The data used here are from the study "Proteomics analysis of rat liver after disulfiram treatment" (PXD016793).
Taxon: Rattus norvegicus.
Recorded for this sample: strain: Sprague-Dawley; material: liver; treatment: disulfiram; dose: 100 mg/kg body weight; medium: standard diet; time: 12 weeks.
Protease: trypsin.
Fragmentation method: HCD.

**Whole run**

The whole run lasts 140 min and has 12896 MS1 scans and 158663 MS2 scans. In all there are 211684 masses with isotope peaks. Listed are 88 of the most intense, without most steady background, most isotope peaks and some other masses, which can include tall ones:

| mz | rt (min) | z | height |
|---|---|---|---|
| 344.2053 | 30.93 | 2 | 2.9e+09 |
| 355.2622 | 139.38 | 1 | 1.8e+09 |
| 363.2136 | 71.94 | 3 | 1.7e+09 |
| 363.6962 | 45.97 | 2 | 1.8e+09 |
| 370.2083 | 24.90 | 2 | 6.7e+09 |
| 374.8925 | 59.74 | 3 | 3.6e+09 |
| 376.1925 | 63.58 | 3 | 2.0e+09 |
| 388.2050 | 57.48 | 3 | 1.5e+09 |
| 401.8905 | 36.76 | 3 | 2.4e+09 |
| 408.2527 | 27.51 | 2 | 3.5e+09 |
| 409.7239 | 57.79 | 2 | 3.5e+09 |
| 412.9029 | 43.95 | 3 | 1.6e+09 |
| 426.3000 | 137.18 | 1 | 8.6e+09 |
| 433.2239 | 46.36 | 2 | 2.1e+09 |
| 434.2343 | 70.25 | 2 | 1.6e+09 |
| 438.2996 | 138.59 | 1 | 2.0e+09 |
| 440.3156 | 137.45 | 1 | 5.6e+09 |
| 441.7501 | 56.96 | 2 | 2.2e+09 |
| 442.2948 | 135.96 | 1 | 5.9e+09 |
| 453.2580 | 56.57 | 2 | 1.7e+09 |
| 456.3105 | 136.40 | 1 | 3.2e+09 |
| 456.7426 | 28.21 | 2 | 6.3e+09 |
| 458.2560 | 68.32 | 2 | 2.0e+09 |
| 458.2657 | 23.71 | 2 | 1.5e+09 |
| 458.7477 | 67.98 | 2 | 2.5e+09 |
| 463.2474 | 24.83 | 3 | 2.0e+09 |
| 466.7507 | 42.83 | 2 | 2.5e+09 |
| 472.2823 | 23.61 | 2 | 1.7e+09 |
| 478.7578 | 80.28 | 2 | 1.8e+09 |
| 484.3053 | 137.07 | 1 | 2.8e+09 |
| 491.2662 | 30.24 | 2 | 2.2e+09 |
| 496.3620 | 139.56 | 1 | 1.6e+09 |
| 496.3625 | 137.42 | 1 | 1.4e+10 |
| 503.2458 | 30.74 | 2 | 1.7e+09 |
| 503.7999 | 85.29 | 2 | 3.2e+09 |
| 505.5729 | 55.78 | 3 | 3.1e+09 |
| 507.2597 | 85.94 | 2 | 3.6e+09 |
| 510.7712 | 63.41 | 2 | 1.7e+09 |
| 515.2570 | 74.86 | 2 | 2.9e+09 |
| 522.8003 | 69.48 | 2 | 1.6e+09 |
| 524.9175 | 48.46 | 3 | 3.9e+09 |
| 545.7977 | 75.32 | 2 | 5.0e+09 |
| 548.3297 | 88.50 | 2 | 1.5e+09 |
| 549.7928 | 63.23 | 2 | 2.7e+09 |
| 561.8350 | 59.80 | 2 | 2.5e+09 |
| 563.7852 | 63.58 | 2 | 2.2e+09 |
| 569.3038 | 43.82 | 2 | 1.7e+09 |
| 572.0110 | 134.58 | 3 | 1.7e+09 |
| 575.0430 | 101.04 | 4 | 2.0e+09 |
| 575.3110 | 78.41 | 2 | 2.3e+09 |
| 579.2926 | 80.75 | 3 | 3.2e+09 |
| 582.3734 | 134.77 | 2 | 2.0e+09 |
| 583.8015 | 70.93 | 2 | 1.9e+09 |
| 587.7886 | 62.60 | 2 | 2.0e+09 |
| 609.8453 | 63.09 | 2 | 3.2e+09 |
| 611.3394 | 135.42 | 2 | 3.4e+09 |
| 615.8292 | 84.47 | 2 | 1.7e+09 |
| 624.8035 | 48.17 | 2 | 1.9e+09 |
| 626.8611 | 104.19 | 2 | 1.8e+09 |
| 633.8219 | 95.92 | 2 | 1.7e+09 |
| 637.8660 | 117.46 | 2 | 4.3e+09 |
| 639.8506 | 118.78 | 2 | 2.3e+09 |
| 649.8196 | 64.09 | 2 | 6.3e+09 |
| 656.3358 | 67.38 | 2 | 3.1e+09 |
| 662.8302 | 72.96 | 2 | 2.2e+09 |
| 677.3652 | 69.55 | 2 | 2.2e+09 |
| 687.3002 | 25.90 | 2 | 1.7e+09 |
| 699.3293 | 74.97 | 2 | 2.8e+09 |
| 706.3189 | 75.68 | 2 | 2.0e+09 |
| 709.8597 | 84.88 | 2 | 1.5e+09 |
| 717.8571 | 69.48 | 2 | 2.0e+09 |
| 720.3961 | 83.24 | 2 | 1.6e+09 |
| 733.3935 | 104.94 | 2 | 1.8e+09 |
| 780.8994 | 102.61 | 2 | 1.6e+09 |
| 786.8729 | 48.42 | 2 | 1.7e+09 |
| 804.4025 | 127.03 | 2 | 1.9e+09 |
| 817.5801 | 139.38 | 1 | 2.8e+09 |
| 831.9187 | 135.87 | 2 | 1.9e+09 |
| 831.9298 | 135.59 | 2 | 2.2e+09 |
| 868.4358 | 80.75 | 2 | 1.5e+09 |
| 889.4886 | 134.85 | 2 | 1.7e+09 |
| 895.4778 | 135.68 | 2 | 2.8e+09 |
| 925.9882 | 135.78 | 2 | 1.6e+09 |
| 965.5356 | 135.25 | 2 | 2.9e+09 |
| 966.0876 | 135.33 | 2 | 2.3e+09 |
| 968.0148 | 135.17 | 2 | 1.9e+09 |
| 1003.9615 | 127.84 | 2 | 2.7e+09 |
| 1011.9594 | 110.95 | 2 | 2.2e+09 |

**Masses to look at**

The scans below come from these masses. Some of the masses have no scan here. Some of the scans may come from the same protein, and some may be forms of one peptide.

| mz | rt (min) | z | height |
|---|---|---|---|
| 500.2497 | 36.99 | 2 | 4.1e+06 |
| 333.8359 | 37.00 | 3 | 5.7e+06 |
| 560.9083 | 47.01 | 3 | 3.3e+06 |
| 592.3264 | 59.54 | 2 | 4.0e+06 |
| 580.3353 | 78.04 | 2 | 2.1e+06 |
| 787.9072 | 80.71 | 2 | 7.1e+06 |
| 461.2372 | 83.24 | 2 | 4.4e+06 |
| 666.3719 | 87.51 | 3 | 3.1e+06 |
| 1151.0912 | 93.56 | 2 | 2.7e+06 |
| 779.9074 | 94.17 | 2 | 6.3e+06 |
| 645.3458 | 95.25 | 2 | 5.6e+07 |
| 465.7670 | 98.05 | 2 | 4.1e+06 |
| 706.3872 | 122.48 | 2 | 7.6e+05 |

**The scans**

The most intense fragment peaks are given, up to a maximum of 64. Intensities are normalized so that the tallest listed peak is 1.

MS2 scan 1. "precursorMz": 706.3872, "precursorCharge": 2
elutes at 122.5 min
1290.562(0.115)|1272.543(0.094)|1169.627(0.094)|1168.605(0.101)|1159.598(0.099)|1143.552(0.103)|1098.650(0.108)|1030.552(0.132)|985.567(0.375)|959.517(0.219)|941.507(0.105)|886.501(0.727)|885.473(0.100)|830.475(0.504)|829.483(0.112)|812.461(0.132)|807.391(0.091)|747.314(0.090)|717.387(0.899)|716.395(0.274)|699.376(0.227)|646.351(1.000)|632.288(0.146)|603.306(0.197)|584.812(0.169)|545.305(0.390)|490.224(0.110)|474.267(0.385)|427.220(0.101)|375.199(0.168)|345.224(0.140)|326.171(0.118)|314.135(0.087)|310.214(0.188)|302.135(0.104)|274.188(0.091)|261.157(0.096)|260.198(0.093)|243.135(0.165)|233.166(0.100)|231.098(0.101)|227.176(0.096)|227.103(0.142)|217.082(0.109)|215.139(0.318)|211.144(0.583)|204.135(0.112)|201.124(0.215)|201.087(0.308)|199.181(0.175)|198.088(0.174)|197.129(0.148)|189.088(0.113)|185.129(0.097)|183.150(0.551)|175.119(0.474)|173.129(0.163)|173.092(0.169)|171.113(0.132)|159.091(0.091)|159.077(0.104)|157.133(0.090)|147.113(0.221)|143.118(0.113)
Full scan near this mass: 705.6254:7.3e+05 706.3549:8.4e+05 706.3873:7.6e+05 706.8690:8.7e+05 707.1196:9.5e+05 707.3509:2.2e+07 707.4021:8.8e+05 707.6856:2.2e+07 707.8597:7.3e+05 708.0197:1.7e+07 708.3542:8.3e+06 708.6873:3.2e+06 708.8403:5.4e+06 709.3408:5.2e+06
Best hit: SEPLVGIILDNGGK - 0.90
Fragment ions:
1290.562(0.115) [unassigned]|1272.543(0.094) [unassigned]|1169.627(0.094) [unassigned]|1168.605(0.101) [unassigned]|1159.598(0.099) [unassigned]|1143.552(0.103) [unassigned]|1098.650(0.108) [y11]|1030.552(0.132) [unassigned]|985.567(0.375) [y10]|959.517(0.219) [unassigned]|941.507(0.105) [unassigned]|886.501(0.727) [y9]|885.473(0.100) [unassigned]|830.475(0.504) [unassigned]|829.483(0.112) [y8]|812.461(0.132) [y8-NH3]|807.391(0.091) [unassigned]|747.314(0.090) [unassigned]|717.387(0.899) [unassigned]|716.395(0.274) [y7]|699.376(0.227) [y7-NH3]|646.351(1.000) [unassigned]|632.288(0.146) [unassigned]|603.306(0.197) [y6]|584.812(0.169) [unassigned]|545.305(0.390) [unassigned]|490.224(0.110) [y5]|474.267(0.385) [unassigned]|427.220(0.101) [b4]|375.199(0.168) [y4]|345.224(0.140) [unassigned]|326.171(0.118) [unassigned]|314.135(0.087) [b3]|310.214(0.188) [internal PLV]|302.135(0.104) [unassigned]|274.188(0.091) [unassigned]|261.157(0.096) [y3]|260.198(0.093) [unassigned]|243.135(0.165) [unassigned]|233.166(0.100) [unassigned]|231.098(0.101) [unassigned]|227.176(0.096) [unassigned]|227.103(0.142) [unassigned]|217.082(0.109) [b2]|215.139(0.318) [unassigned]|211.144(0.583) [unassigned]|204.135(0.112) [y2]|201.124(0.215) [unassigned]|201.087(0.308) [unassigned]|199.181(0.175) [unassigned]|198.088(0.174) [unassigned]|197.129(0.148) [unassigned]|189.088(0.113) [a2]|185.129(0.097) [unassigned]|183.150(0.551) [unassigned]|175.119(0.474) [unassigned]|173.129(0.163) [unassigned]|173.092(0.169) [unassigned]|171.113(0.132) [unassigned]|159.091(0.091) [unassigned]|159.077(0.104) [unassigned]|157.133(0.090) [unassigned]|147.113(0.221) [y1]|143.118(0.113) [unassigned]

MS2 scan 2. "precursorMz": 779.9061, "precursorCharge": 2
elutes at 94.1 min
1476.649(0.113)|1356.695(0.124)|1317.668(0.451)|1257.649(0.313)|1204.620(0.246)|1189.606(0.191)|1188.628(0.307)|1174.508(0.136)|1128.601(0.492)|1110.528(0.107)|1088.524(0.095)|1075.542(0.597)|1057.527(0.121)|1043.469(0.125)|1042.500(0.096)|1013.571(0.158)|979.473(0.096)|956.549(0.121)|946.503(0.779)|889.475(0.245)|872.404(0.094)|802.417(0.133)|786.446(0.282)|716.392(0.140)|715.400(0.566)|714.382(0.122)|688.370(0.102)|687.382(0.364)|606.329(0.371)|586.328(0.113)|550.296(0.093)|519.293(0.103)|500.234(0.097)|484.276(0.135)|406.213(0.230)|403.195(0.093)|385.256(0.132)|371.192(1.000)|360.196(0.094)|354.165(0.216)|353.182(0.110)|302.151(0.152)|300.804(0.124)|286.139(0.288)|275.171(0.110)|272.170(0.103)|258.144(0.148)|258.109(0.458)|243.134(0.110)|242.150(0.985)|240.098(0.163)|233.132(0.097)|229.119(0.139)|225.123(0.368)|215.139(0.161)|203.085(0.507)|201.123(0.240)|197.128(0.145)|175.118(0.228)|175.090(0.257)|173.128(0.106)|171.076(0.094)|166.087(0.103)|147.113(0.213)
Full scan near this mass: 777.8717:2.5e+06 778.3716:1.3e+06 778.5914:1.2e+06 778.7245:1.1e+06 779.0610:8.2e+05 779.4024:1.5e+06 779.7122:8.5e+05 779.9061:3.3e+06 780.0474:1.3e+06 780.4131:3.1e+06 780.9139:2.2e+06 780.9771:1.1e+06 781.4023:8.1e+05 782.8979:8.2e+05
Best hit: LQEIEGPSVSIMQK - 0.90
Fragment ions:
1476.649(0.113) [unassigned]|1356.695(0.124) [unassigned]|1317.668(0.451) [y12]|1257.649(0.313) [unassigned]|1204.620(0.246) [unassigned]|1189.606(0.191) [unassigned]|1188.628(0.307) [y11]|1174.508(0.136) [unassigned]|1128.601(0.492) [unassigned]|1110.528(0.107) [unassigned]|1088.524(0.095) [unassigned]|1075.542(0.597) [y10]|1057.527(0.121) [y10-H2O]|1043.469(0.125) [unassigned]|1042.500(0.096) [unassigned]|1013.571(0.158) [unassigned]|979.473(0.096) [unassigned]|956.549(0.121) [unassigned]|946.503(0.779) [y9]|889.475(0.245) [y8]|872.404(0.094) [unassigned]|802.417(0.133) [unassigned]|786.446(0.282) [unassigned]|716.392(0.140) [unassigned]|715.400(0.566) [unassigned]|714.382(0.122) [unassigned]|688.370(0.102) [y6-NH3]|687.382(0.364) [y6-H2O]|606.329(0.371) [y5]|586.328(0.113) [unassigned]|550.296(0.093) [unassigned]|519.293(0.103) [y4]|500.234(0.097) [internal QEIE]|484.276(0.135) [b4]|406.213(0.230) [y3]|403.195(0.093) [unassigned]|385.256(0.132) [unassigned]|371.192(1.000) [b3]|360.196(0.094) [unassigned]|354.165(0.216) [b3-NH3]|353.182(0.110) [b3-H2O]|302.151(0.152) [unassigned]|300.804(0.124) [unassigned]|286.139(0.288) [unassigned]|275.171(0.110) [y2]|272.170(0.103) [unassigned]|258.144(0.148) [y2-NH3]|258.109(0.458) [internal QE]|243.134(0.110) [internal EI]|242.150(0.985) [b2]|240.098(0.163) [internal QE-H2O]|233.132(0.097) [unassigned]|229.119(0.139) [unassigned]|225.123(0.368) [b2-NH3]|215.139(0.161) [internal EI-CO]|203.085(0.507) [unassigned]|201.123(0.240) [internal SI]|197.128(0.145) [unassigned]|175.118(0.228) [unassigned]|175.090(0.257) [unassigned]|173.128(0.106) [internal SI-CO]|171.076(0.094) [unassigned]|166.087(0.103) [unassigned]|147.113(0.213) [y1]

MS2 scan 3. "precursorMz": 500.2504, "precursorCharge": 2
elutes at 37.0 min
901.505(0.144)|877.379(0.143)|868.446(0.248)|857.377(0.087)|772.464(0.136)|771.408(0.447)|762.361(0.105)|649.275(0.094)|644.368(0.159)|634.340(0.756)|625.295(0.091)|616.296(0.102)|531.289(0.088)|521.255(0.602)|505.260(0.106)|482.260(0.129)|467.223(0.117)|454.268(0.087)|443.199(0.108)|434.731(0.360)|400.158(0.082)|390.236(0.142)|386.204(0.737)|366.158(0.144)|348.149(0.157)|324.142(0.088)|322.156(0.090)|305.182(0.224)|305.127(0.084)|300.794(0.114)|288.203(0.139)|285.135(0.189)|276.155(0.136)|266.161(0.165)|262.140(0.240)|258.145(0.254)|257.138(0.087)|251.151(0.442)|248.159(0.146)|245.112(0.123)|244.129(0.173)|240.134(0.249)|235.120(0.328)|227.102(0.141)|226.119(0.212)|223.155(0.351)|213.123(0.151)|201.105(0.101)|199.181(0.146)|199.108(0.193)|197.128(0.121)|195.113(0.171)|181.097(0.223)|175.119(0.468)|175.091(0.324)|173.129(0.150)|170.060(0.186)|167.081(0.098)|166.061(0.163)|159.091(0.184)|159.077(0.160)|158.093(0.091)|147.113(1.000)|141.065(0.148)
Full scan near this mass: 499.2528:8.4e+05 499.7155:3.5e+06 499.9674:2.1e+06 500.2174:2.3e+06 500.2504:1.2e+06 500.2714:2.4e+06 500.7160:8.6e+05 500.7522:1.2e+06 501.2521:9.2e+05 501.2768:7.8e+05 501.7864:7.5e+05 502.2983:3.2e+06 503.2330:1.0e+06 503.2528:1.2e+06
Best hit: MPHLSEGTK - 0.99
Fragment ions:
901.505(0.144) [unassigned]|877.379(0.143) [unassigned]|868.446(0.248) [y8]|857.377(0.087) [unassigned]|772.464(0.136) [unassigned]|771.408(0.447) [y7]|762.361(0.105) [unassigned]|649.275(0.094) [unassigned]|644.368(0.159) [unassigned]|634.340(0.756) [y6]|625.295(0.091) [unassigned]|616.296(0.102) [unassigned]|531.289(0.088) [unassigned]|521.255(0.602) [y5]|505.260(0.106) [unassigned]|482.260(0.129) [unassigned]|467.223(0.117) [internal HLSE]|454.268(0.087) [unassigned]|443.199(0.108) [unassigned]|434.731(0.360) [y8(2+)]|400.158(0.082) [unassigned]|390.236(0.142) [unassigned]|386.204(0.737) [y7(2+)]|366.158(0.144) [b3]|348.149(0.157) [b3-H2O]|324.142(0.088) [unassigned]|322.156(0.090) [unassigned]|305.182(0.224) [y3]|305.127(0.084) [unassigned]|300.794(0.114) [unassigned]|288.203(0.139) [unassigned]|285.135(0.189) [unassigned]|276.155(0.136) [unassigned]|266.161(0.165) [unassigned]|262.140(0.240) [unassigned]|258.145(0.254) [unassigned]|257.138(0.087) [unassigned]|251.151(0.442) [unassigned]|248.159(0.146) [y2]|245.112(0.123) [unassigned]|244.129(0.173) [unassigned]|240.134(0.249) [unassigned]|235.120(0.328) [unassigned]|227.102(0.141) [unassigned]|226.119(0.212) [unassigned]|223.155(0.351) [unassigned]|213.123(0.151) [unassigned]|201.105(0.101) [a2]|199.181(0.146) [unassigned]|199.108(0.193) [unassigned]|197.128(0.121) [unassigned]|195.113(0.171) [unassigned]|181.097(0.223) [unassigned]|175.119(0.468) [unassigned]|175.091(0.324) [unassigned]|173.129(0.150) [unassigned]|170.060(0.186) [unassigned]|167.081(0.098) [unassigned]|166.061(0.163) [unassigned]|159.091(0.184) [unassigned]|159.077(0.160) [unassigned]|158.093(0.091) [unassigned]|147.113(1.000) [y1]|141.065(0.148) [unassigned]

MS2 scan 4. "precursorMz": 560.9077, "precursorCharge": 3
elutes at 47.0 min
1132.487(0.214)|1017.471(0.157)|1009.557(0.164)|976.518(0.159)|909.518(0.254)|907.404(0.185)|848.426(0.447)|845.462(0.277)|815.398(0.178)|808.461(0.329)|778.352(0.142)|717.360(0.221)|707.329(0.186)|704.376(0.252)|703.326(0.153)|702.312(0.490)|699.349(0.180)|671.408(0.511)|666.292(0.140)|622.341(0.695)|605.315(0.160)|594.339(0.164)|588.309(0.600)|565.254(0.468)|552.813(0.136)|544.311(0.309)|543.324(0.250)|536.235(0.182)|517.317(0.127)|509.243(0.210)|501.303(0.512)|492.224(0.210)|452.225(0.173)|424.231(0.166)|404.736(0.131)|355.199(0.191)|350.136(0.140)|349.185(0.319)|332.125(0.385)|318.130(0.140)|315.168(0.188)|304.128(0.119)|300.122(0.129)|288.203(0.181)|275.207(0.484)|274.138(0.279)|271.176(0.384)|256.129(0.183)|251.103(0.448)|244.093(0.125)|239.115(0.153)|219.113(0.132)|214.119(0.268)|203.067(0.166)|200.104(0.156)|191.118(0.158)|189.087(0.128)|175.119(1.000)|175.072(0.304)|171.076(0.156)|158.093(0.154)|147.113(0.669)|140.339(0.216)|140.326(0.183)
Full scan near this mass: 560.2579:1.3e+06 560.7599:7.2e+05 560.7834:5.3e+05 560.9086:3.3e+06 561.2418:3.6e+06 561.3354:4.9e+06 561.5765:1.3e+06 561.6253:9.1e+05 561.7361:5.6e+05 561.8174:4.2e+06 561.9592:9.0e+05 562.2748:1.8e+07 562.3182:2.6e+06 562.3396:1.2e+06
Best hit: DSFAQDSDIHTDSSR - 0.99
Fragment ions:
1132.487(0.214) [y10]|1017.471(0.157) [y9]|1009.557(0.164) [unassigned]|976.518(0.159) [unassigned]|909.518(0.254) [unassigned]|907.404(0.185) [unassigned]|848.426(0.447) [unassigned]|845.462(0.277) [unassigned]|815.398(0.178) [y7]|808.461(0.329) [unassigned]|778.352(0.142) [unassigned]|717.360(0.221) [unassigned]|707.329(0.186) [unassigned]|704.376(0.252) [unassigned]|703.326(0.153) [unassigned]|702.312(0.490) [y6]|699.349(0.180) [unassigned]|671.408(0.511) [unassigned]|666.292(0.140) [y12(2+)]|622.341(0.695) [unassigned]|605.315(0.160) [unassigned]|594.339(0.164) [unassigned]|588.309(0.600) [unassigned]|565.254(0.468) [y5]|552.813(0.136) [unassigned]|544.311(0.309) [unassigned]|543.324(0.250) [unassigned]|536.235(0.182) [unassigned]|517.317(0.127) [unassigned]|509.243(0.210) [y9(2+)]|501.303(0.512) [unassigned]|492.224(0.210) [unassigned]|452.225(0.173) [unassigned]|424.231(0.166) [unassigned]|404.736(0.131) [unassigned]|355.199(0.191) [unassigned]|350.136(0.140) [b3]|349.185(0.319) [y3]|332.125(0.385) [b3-H2O]|318.130(0.140) [unassigned]|315.168(0.188) [unassigned]|304.128(0.119) [unassigned]|300.122(0.129) [unassigned]|288.203(0.181) [unassigned]|275.207(0.484) [unassigned]|274.138(0.279) [unassigned]|271.176(0.384) [unassigned]|256.129(0.183) [unassigned]|251.103(0.448) [unassigned]|244.093(0.125) [unassigned]|239.115(0.153) [unassigned]|219.113(0.132) [unassigned]|214.119(0.268) [unassigned]|203.067(0.166) [b2]|200.104(0.156) [unassigned]|191.118(0.158) [unassigned]|189.087(0.128) [unassigned]|175.119(1.000) [y1]|175.072(0.304) [a2]|171.076(0.156) [unassigned]|158.093(0.154) [y1-NH3]|147.113(0.669) [unassigned]|140.339(0.216) [unassigned]|140.326(0.183) [unassigned]

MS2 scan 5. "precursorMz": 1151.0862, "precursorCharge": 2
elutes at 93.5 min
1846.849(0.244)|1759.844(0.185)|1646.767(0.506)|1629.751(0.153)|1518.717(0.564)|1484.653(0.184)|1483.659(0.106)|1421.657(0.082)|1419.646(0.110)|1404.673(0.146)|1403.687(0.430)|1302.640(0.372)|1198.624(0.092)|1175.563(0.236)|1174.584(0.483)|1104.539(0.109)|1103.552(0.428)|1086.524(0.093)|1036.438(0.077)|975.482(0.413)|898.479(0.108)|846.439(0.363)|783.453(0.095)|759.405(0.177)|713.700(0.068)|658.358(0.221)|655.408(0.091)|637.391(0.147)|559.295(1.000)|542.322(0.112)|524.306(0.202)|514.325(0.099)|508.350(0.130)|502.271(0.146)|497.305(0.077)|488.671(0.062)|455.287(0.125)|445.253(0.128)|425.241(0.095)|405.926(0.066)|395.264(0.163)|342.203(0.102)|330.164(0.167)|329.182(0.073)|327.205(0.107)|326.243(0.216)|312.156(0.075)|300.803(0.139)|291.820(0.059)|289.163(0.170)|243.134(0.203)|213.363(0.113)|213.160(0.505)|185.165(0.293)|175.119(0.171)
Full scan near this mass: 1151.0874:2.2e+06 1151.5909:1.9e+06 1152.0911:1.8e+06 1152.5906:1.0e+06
Best hit: IVLESLQDTQAQESTVGGGVNR - 0.99
Fragment ions:
1846.849(0.244) [unassigned]|1759.844(0.185) [y17]|1646.767(0.506) [y16]|1629.751(0.153) [y16-NH3]|1518.717(0.564) [y15]|1484.653(0.184) [unassigned]|1483.659(0.106) [unassigned]|1421.657(0.082) [unassigned]|1419.646(0.110) [unassigned]|1404.673(0.146) [unassigned]|1403.687(0.430) [y14]|1302.640(0.372) [y13]|1198.624(0.092) [b11]|1175.563(0.236) [unassigned]|1174.584(0.483) [y12]|1104.539(0.109) [unassigned]|1103.552(0.428) [y11]|1086.524(0.093) [y11-NH3]|1036.438(0.077) [unassigned]|975.482(0.413) [y10]|898.479(0.108) [b8]|846.439(0.363) [y9]|783.453(0.095) [b7]|759.405(0.177) [y8]|713.700(0.068) [unassigned]|658.358(0.221) [y7]|655.408(0.091) [b6]|637.391(0.147) [b6-H2O]|559.295(1.000) [y6]|542.322(0.112) [b5]|524.306(0.202) [b5-H2O]|514.325(0.099) [a5]|508.350(0.130) [unassigned]|502.271(0.146) [y5]|497.305(0.077) [unassigned]|488.671(0.062) [unassigned]|455.287(0.125) [b4]|445.253(0.128) [y4]|425.241(0.095) [unassigned]|405.926(0.066) [unassigned]|395.264(0.163) [unassigned]|342.203(0.102) [internal VLE]|330.164(0.167) [internal LES]|329.182(0.073) [internal SLQ]|327.205(0.107) [unassigned]|326.243(0.216) [b3]|312.156(0.075) [internal LES-H2O]|300.803(0.139) [unassigned]|291.820(0.059) [unassigned]|289.163(0.170) [y2]|243.134(0.203) [internal LE]|213.363(0.113) [unassigned]|213.160(0.505) [b2]|185.165(0.293) [a2]|175.119(0.171) [y1]

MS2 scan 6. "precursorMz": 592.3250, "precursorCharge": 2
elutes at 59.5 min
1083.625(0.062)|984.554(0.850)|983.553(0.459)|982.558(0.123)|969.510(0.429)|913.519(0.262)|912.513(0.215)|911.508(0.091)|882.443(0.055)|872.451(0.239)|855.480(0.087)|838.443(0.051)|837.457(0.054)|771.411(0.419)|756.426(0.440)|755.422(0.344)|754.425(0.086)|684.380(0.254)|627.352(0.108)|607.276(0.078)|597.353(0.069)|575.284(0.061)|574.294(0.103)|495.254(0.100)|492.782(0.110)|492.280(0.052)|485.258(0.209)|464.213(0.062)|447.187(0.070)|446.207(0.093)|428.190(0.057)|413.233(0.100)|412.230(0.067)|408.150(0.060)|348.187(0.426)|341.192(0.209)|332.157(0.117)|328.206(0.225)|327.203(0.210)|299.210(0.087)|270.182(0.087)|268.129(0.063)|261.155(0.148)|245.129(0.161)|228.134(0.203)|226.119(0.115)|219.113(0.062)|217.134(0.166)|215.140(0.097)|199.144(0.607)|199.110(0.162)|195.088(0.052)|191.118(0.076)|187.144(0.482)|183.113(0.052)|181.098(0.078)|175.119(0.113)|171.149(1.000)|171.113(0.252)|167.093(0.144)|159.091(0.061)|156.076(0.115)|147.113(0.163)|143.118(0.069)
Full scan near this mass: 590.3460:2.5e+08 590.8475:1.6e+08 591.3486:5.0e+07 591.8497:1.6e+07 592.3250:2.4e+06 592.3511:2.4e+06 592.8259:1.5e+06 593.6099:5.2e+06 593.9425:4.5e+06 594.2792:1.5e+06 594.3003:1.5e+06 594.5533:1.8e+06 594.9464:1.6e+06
Best hit: TLPTSGPQNLR - 0.99
Fragment ions:
1083.625(0.062) [unassigned]|984.554(0.850) [unassigned]|983.553(0.459) [unassigned]|982.558(0.123) [unassigned]|969.510(0.429) [y9]|913.519(0.262) [unassigned]|912.513(0.215) [unassigned]|911.508(0.091) [unassigned]|882.443(0.055) [unassigned]|872.451(0.239) [y8]|855.480(0.087) [unassigned]|838.443(0.051) [unassigned]|837.457(0.054) [unassigned]|771.411(0.419) [y7]|756.426(0.440) [unassigned]|755.422(0.344) [unassigned]|754.425(0.086) [unassigned]|684.380(0.254) [y6]|627.352(0.108) [y5]|607.276(0.078) [unassigned]|597.353(0.069) [unassigned]|575.284(0.061) [unassigned]|574.294(0.103) [unassigned]|495.254(0.100) [unassigned]|492.782(0.110) [unassigned]|492.280(0.052) [unassigned]|485.258(0.209) [y9(2+)]|464.213(0.062) [unassigned]|447.187(0.070) [unassigned]|446.207(0.093) [unassigned]|428.190(0.057) [unassigned]|413.233(0.100) [b4]|412.230(0.067) [unassigned]|408.150(0.060) [unassigned]|348.187(0.426) [unassigned]|341.192(0.209) [unassigned]|332.157(0.117) [unassigned]|328.206(0.225) [unassigned]|327.203(0.210) [unassigned]|299.210(0.087) [unassigned]|270.182(0.087) [unassigned]|268.129(0.063) [unassigned]|261.155(0.148) [unassigned]|245.129(0.161) [unassigned]|228.134(0.203) [unassigned]|226.119(0.115) [unassigned]|219.113(0.062) [unassigned]|217.134(0.166) [unassigned]|215.140(0.097) [b2]|199.144(0.607) [unassigned]|199.110(0.162) [unassigned]|195.088(0.052) [unassigned]|191.118(0.076) [unassigned]|187.144(0.482) [a2]|183.113(0.052) [unassigned]|181.098(0.078) [unassigned]|175.119(0.113) [y1]|171.149(1.000) [unassigned]|171.113(0.252) [unassigned]|167.093(0.144) [unassigned]|159.091(0.061) [unassigned]|156.076(0.115) [unassigned]|147.113(0.163) [unassigned]|143.118(0.069) [unassigned]

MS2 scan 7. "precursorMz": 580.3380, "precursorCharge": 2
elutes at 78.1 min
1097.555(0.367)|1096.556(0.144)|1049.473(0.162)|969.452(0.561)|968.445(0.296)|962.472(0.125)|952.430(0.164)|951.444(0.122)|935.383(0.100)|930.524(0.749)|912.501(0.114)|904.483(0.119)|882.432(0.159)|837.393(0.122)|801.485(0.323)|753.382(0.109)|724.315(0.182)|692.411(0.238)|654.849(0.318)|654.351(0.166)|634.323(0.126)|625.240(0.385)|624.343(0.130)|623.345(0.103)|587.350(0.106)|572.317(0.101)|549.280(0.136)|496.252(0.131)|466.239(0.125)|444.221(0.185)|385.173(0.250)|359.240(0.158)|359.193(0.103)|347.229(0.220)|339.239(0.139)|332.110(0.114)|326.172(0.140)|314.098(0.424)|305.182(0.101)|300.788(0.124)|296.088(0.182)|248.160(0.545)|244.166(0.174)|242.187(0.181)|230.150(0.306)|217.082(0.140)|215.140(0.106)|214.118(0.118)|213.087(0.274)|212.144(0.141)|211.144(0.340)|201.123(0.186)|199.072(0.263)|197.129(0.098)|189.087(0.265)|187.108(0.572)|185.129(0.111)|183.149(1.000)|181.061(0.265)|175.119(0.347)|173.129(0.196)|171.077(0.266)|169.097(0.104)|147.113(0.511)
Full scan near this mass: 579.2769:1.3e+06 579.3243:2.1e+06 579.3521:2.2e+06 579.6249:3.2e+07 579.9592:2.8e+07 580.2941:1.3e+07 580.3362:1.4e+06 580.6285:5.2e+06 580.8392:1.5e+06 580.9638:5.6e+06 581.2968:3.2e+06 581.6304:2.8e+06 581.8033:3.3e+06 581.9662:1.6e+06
Best hit: TKETLLDAIR - 0.99
Fragment ions:
1097.555(0.367) [unassigned]|1096.556(0.144) [unassigned]|1049.473(0.162) [unassigned]|969.452(0.561) [unassigned]|968.445(0.296) [unassigned]|962.472(0.125) [unassigned]|952.430(0.164) [unassigned]|951.444(0.122) [unassigned]|935.383(0.100) [unassigned]|930.524(0.749) [y8]|912.501(0.114) [unassigned]|904.483(0.119) [unassigned]|882.432(0.159) [unassigned]|837.393(0.122) [unassigned]|801.485(0.323) [y7]|753.382(0.109) [unassigned]|724.315(0.182) [unassigned]|692.411(0.238) [unassigned]|654.849(0.318) [unassigned]|654.351(0.166) [unassigned]|634.323(0.126) [unassigned]|625.240(0.385) [unassigned]|624.343(0.130) [unassigned]|623.345(0.103) [unassigned]|587.350(0.106) [y5]|572.317(0.101) [unassigned]|549.280(0.136) [unassigned]|496.252(0.131) [unassigned]|466.239(0.125) [unassigned]|444.221(0.185) [unassigned]|385.173(0.250) [unassigned]|359.240(0.158) [y3]|359.193(0.103) [b3]|347.229(0.220) [unassigned]|339.239(0.139) [unassigned]|332.110(0.114) [unassigned]|326.172(0.140) [unassigned]|314.098(0.424) [unassigned]|305.182(0.101) [unassigned]|300.788(0.124) [unassigned]|296.088(0.182) [unassigned]|248.160(0.545) [unassigned]|244.166(0.174) [unassigned]|242.187(0.181) [unassigned]|230.150(0.306) [b2]|217.082(0.140) [unassigned]|215.140(0.106) [unassigned]|214.118(0.118) [unassigned]|213.087(0.274) [unassigned]|212.144(0.141) [unassigned]|211.144(0.340) [unassigned]|201.123(0.186) [unassigned]|199.072(0.263) [unassigned]|197.129(0.098) [unassigned]|189.087(0.265) [unassigned]|187.108(0.572) [unassigned]|185.129(0.111) [unassigned]|183.149(1.000) [unassigned]|181.061(0.265) [unassigned]|175.119(0.347) [y1]|173.129(0.196) [unassigned]|171.077(0.266) [unassigned]|169.097(0.104) [unassigned]|147.113(0.511) [unassigned]

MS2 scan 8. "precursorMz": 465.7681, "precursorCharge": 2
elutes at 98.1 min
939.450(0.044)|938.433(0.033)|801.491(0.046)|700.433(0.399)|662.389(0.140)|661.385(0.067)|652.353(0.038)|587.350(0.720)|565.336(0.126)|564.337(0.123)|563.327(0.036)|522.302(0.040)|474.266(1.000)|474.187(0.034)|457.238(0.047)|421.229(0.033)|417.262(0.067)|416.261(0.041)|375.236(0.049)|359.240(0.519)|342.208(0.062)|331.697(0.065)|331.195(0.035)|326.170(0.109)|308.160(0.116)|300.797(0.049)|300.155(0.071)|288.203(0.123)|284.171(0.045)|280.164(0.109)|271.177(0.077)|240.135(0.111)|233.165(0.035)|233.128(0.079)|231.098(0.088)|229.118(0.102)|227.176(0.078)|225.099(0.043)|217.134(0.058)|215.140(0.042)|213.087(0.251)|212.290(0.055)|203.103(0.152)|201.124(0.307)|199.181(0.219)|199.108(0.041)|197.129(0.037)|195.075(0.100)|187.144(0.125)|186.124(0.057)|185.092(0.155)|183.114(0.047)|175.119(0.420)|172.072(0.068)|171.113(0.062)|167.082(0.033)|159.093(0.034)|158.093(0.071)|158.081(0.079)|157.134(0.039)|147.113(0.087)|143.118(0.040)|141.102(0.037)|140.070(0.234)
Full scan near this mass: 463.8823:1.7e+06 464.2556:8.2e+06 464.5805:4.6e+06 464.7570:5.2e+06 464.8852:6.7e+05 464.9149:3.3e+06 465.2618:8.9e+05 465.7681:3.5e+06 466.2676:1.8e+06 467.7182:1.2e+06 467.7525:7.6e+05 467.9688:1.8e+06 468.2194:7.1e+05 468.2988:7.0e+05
Relative to scan 7, the neutral mass is about 229.14 Da lighter. Recurring here: scan 7's y1, y3 and y5.
Best hit: ETLLDAIR - 0.99
Fragment ions:
939.450(0.044) [unassigned]|938.433(0.033) [unassigned]|801.491(0.046) [unassigned]|700.433(0.399) [y6]|662.389(0.140) [unassigned]|661.385(0.067) [unassigned]|652.353(0.038) [unassigned]|587.350(0.720) [y5]|565.336(0.126) [unassigned]|564.337(0.123) [unassigned]|563.327(0.036) [unassigned]|522.302(0.040) [unassigned]|474.266(1.000) [y4]|474.187(0.034) [unassigned]|457.238(0.047) [y4-NH3]|421.229(0.033) [unassigned]|417.262(0.067) [unassigned]|416.261(0.041) [unassigned]|375.236(0.049) [unassigned]|359.240(0.519) [y3]|342.208(0.062) [unassigned]|331.697(0.065) [unassigned]|331.195(0.035) [unassigned]|326.170(0.109) [b3-H2O]|308.160(0.116) [unassigned]|300.797(0.049) [unassigned]|300.155(0.071) [internal LDA]|288.203(0.123) [y2]|284.171(0.045) [unassigned]|280.164(0.109) [unassigned]|271.177(0.077) [y2-NH3]|240.135(0.111) [unassigned]|233.165(0.035) [unassigned]|233.128(0.079) [unassigned]|231.098(0.088) [b2]|229.118(0.102) [internal LD]|227.176(0.078) [internal LL]|225.099(0.043) [unassigned]|217.134(0.058) [unassigned]|215.140(0.042) [internal TL]|213.087(0.251) [b2-H2O]|212.290(0.055) [unassigned]|203.103(0.152) [a2]|201.124(0.307) [internal LD-CO]|199.181(0.219) [internal LL-CO]|199.108(0.041) [unassigned]|197.129(0.037) [internal TL-H2O]|195.075(0.100) [unassigned]|187.144(0.125) [internal TL-CO]|186.124(0.057) [unassigned]|185.092(0.155) [unassigned]|183.114(0.047) [unassigned]|175.119(0.420) [y1]|172.072(0.068) [unassigned]|171.113(0.062) [unassigned]|167.082(0.033) [unassigned]|159.093(0.034) [unassigned]|158.093(0.071) [y1-NH3]|158.081(0.079) [unassigned]|157.134(0.039) [unassigned]|147.113(0.087) [unassigned]|143.118(0.040) [unassigned]|141.102(0.037) [unassigned]|140.070(0.234) [unassigned]

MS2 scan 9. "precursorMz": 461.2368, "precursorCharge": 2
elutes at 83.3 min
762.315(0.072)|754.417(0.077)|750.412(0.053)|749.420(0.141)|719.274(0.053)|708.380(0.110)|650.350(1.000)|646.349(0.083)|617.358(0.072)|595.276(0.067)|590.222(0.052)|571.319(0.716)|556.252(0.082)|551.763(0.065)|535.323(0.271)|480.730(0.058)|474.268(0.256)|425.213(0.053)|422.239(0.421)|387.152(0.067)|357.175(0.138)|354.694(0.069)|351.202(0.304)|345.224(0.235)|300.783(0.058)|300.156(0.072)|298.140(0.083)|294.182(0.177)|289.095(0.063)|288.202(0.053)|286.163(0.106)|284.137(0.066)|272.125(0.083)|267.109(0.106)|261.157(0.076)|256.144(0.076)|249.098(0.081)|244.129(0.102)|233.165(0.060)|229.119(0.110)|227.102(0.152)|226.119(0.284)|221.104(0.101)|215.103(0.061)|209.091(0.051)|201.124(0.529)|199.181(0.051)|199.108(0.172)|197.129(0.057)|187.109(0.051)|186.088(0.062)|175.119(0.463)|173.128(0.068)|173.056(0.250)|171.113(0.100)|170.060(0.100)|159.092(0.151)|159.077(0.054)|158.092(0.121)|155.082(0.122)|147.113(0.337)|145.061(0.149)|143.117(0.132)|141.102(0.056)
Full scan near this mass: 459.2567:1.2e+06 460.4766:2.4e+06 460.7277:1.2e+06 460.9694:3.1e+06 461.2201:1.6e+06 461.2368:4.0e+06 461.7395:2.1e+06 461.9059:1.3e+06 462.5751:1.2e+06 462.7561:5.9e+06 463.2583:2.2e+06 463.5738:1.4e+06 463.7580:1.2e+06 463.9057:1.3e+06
Best hit: DGVDIAGFK - 0.99
Fragment ions:
762.315(0.072) [unassigned]|754.417(0.077) [unassigned]|750.412(0.053) [unassigned]|749.420(0.141) [y7]|719.274(0.053) [unassigned]|708.380(0.110) [unassigned]|650.350(1.000) [y6]|646.349(0.083) [unassigned]|617.358(0.072) [unassigned]|595.276(0.067) [unassigned]|590.222(0.052) [unassigned]|571.319(0.716) [unassigned]|556.252(0.082) [unassigned]|551.763(0.065) [unassigned]|535.323(0.271) [y5]|480.730(0.058) [unassigned]|474.268(0.256) [unassigned]|425.213(0.053) [unassigned]|422.239(0.421) [y4]|387.152(0.067) [b4]|357.175(0.138) [internal DIAG]|354.694(0.069) [unassigned]|351.202(0.304) [y3]|345.224(0.235) [unassigned]|300.783(0.058) [unassigned]|300.156(0.072) [internal DIA]|298.140(0.083) [unassigned]|294.182(0.177) [y2]|289.095(0.063) [unassigned]|288.202(0.053) [unassigned]|286.163(0.106) [unassigned]|284.137(0.066) [unassigned]|272.125(0.083) [b3]|267.109(0.106) [unassigned]|261.157(0.076) [unassigned]|256.144(0.076) [unassigned]|249.098(0.081) [unassigned]|244.129(0.102) [a3]|233.165(0.060) [unassigned]|229.119(0.110) [unassigned]|227.102(0.152) [unassigned]|226.119(0.284) [unassigned]|221.104(0.101) [unassigned]|215.103(0.061) [unassigned]|209.091(0.051) [unassigned]|201.124(0.529) [unassigned]|199.181(0.051) [unassigned]|199.108(0.172) [unassigned]|197.129(0.057) [unassigned]|187.109(0.051) [unassigned]|186.088(0.062) [unassigned]|175.119(0.463) [unassigned]|173.128(0.068) [unassigned]|173.056(0.250) [b2]|171.113(0.100) [unassigned]|170.060(0.100) [unassigned]|159.092(0.151) [unassigned]|159.077(0.054) [unassigned]|158.092(0.121) [unassigned]|155.082(0.122) [unassigned]|147.113(0.337) [y1]|145.061(0.149) [a2]|143.117(0.132) [unassigned]|141.102(0.056) [unassigned]

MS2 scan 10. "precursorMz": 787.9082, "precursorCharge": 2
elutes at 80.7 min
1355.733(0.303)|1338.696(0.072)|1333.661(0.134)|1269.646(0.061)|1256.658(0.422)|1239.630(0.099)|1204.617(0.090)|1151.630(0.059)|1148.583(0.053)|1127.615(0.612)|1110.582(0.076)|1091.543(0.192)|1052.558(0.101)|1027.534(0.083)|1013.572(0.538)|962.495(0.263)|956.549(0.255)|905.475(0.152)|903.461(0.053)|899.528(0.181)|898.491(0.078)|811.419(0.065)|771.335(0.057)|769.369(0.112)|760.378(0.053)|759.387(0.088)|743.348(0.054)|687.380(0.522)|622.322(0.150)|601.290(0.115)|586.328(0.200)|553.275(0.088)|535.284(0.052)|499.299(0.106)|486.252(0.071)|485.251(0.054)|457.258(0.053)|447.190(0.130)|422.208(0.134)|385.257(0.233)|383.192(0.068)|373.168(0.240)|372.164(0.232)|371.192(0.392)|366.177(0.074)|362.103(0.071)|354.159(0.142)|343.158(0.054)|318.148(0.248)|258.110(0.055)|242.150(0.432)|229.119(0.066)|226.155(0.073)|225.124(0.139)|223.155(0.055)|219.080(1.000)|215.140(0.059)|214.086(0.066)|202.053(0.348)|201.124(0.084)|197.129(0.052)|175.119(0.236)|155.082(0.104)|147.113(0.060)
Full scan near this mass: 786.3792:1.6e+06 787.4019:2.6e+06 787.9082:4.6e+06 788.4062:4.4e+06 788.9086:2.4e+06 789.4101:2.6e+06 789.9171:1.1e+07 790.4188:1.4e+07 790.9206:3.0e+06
Relative to scan 2, the neutral mass is about 16.00 Da heavier. Shared peaks include scan 2's b2, b3 and y1. Shifted by that mass: that scan's y3 to 422.208, y5 to 622.322, y8 to 905.475, y9 to 962.495, y10 to 1091.543.
Best hit: LQEIEGPSVSIM[Oxidation]QK - 0.99
Fragment ions:
1355.733(0.303) [unassigned]|1338.696(0.072) [unassigned]|1333.661(0.134) [y12]|1269.646(0.061) [unassigned]|1256.658(0.422) [unassigned]|1239.630(0.099) [unassigned]|1204.617(0.090) [y11]|1151.630(0.059) [unassigned]|1148.583(0.053) [unassigned]|1127.615(0.612) [unassigned]|1110.582(0.076) [unassigned]|1091.543(0.192) [y10]|1052.558(0.101) [unassigned]|1027.534(0.083) [y10-CH4SO]|1013.572(0.538) [unassigned]|962.495(0.263) [y9]|956.549(0.255) [unassigned]|905.475(0.152) [y8]|903.461(0.053) [unassigned]|899.528(0.181) [unassigned]|898.491(0.078) [unassigned]|811.419(0.065) [unassigned]|771.335(0.057) [unassigned]|769.369(0.112) [unassigned]|760.378(0.053) [unassigned]|759.387(0.088) [unassigned]|743.348(0.054) [unassigned]|687.380(0.522) [unassigned]|622.322(0.150) [y5]|601.290(0.115) [unassigned]|586.328(0.200) [unassigned]|553.275(0.088) [unassigned]|535.284(0.052) [y4]|499.299(0.106) [unassigned]|486.252(0.071) [unassigned]|485.251(0.054) [unassigned]|457.258(0.053) [unassigned]|447.190(0.130) [unassigned]|422.208(0.134) [y3]|385.257(0.233) [unassigned]|383.192(0.068) [unassigned]|373.168(0.240) [unassigned]|372.164(0.232) [unassigned]|371.192(0.392) [b3]|366.177(0.074) [unassigned]|362.103(0.071) [unassigned]|354.159(0.142) [b3-NH3]|343.158(0.054) [unassigned]|318.148(0.248) [unassigned]|258.110(0.055) [unassigned]|242.150(0.432) [b2]|229.119(0.066) [unassigned]|226.155(0.073) [unassigned]|225.124(0.139) [b2-NH3]|223.155(0.055) [unassigned]|219.080(1.000) [unassigned]|215.140(0.059) [unassigned]|214.086(0.066) [unassigned]|202.053(0.348) [unassigned]|201.124(0.084) [unassigned]|197.129(0.052) [unassigned]|175.119(0.236) [unassigned]|155.082(0.104) [unassigned]|147.113(0.060) [y1]
Looks chimeric with: AM[Oxidation]VENGGLVTSNPLR [z=2] - y1 175.119, b2 219.080, b3 318.148, y3 385.257, b4 447.190, y4 499.299, y5 586.328, y6 687.380, y8 899.528, y9 956.549, y10 1013.572, y11 1127.615, y12 1256.658, y13 1355.733

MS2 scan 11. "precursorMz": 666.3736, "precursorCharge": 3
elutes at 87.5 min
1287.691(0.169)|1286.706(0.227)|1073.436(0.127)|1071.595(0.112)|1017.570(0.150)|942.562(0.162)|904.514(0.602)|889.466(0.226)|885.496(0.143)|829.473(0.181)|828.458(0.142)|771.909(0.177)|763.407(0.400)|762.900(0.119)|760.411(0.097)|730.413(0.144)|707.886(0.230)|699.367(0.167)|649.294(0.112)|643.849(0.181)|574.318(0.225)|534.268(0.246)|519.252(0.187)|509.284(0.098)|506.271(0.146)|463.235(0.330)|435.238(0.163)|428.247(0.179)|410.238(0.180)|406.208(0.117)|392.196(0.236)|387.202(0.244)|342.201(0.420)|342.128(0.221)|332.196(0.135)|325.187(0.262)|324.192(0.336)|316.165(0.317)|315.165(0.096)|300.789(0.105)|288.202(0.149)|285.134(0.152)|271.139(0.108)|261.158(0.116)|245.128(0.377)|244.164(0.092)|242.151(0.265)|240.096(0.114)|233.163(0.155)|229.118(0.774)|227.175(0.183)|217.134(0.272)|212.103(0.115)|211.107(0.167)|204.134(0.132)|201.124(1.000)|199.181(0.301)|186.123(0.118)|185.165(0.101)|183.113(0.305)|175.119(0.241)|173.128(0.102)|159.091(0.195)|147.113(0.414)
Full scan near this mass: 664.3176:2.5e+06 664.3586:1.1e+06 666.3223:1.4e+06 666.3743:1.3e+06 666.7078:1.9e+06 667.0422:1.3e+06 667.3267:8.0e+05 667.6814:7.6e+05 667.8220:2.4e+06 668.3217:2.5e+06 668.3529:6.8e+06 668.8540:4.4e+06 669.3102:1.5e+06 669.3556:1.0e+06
Best hit: EVLLQQSGAELVRPGSSVK - 0.99
Fragment ions:
1287.691(0.169) [unassigned]|1286.706(0.227) [y13]|1073.436(0.127) [unassigned]|1071.595(0.112) [y10]|1017.570(0.150) [unassigned]|942.562(0.162) [y9]|904.514(0.602) [unassigned]|889.466(0.226) [unassigned]|885.496(0.143) [unassigned]|829.473(0.181) [y8]|828.458(0.142) [y16(2+)]|771.909(0.177) [y15(2+)]|763.407(0.400) [y15-NH3(2+)]|762.900(0.119) [y15-H2O(2+)]|760.411(0.097) [unassigned]|730.413(0.144) [y7]|707.886(0.230) [y14(2+)]|699.367(0.167) [y14-NH3(2+)]|649.294(0.112) [unassigned]|643.849(0.181) [y13(2+)]|574.318(0.225) [y6]|534.268(0.246) [unassigned]|519.252(0.187) [unassigned]|509.284(0.098) [unassigned]|506.271(0.146) [unassigned]|463.235(0.330) [unassigned]|435.238(0.163) [unassigned]|428.247(0.179) [unassigned]|410.238(0.180) [unassigned]|406.208(0.117) [unassigned]|392.196(0.236) [unassigned]|387.202(0.244) [unassigned]|342.201(0.420) [b3]|342.128(0.221) [unassigned]|332.196(0.135) [unassigned]|325.187(0.262) [unassigned]|324.192(0.336) [b3-H2O]|316.165(0.317) [unassigned]|315.165(0.096) [unassigned]|300.789(0.105) [unassigned]|288.202(0.149) [unassigned]|285.134(0.152) [unassigned]|271.139(0.108) [unassigned]|261.158(0.116) [unassigned]|245.128(0.377) [unassigned]|244.164(0.092) [unassigned]|242.151(0.265) [unassigned]|240.096(0.114) [unassigned]|233.163(0.155) [unassigned]|229.118(0.774) [b2]|227.175(0.183) [unassigned]|217.134(0.272) [unassigned]|212.103(0.115) [unassigned]|211.107(0.167) [b2-H2O]|204.134(0.132) [unassigned]|201.124(1.000) [a2]|199.181(0.301) [unassigned]|186.123(0.118) [unassigned]|185.165(0.101) [unassigned]|183.113(0.305) [unassigned]|175.119(0.241) [unassigned]|173.128(0.102) [unassigned]|159.091(0.195) [unassigned]|147.113(0.414) [y1]

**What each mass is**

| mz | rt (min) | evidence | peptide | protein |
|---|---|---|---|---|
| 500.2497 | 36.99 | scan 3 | MPHLSEGTK | Acbd5 |
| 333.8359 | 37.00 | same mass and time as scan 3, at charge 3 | MPHLSEGTK | Acbd5 |
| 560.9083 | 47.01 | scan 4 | DSFAQDSDIHTDSSR | Acbd5 |
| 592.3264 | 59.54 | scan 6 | TLPTSGPQNLR | Col14a1 |
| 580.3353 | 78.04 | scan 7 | TKETLLDAIR | Col14a1 |
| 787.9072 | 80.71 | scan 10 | LQEIEGPSVSIM[Oxidation]QK | Col14a1 |
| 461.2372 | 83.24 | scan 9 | DGVDIAGFK | Col14a1 |
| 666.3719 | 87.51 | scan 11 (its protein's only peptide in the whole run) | EVLLQQSGAELVRPGSSVK | Ig-like domain-containing protein (A0ABK0LAC7) (rests on one peptide) |
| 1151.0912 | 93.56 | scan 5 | IVLESLQDTQAQESTVGGGVNR | Col14a1 |
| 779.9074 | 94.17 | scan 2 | LQEIEGPSVSIMQK | Col14a1 |
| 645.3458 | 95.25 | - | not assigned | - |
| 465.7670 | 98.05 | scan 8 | ETLLDAIR | Col14a1 |
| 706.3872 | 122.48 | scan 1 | SEPLVGIILDNGGK | Col14a1 |

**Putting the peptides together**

- Scans 1, 2, 5, 6, 7, 8, 9 and 10: 7 peptides of Collagen alpha-1(XIV) chain (Col14a1, A6HRH1). These scans cover residues 824-834, 948-969, 989-1002, 1090-1099, 1221-1229 and 1311-1324 of its 1794 residues.
- Scans 3 and 4: 2 peptides of Acyl-CoA-binding domain-containing protein 5 (Acbd5, A0FKI7). These scans cover residues 232-246 and 389-397 of its 506 residues.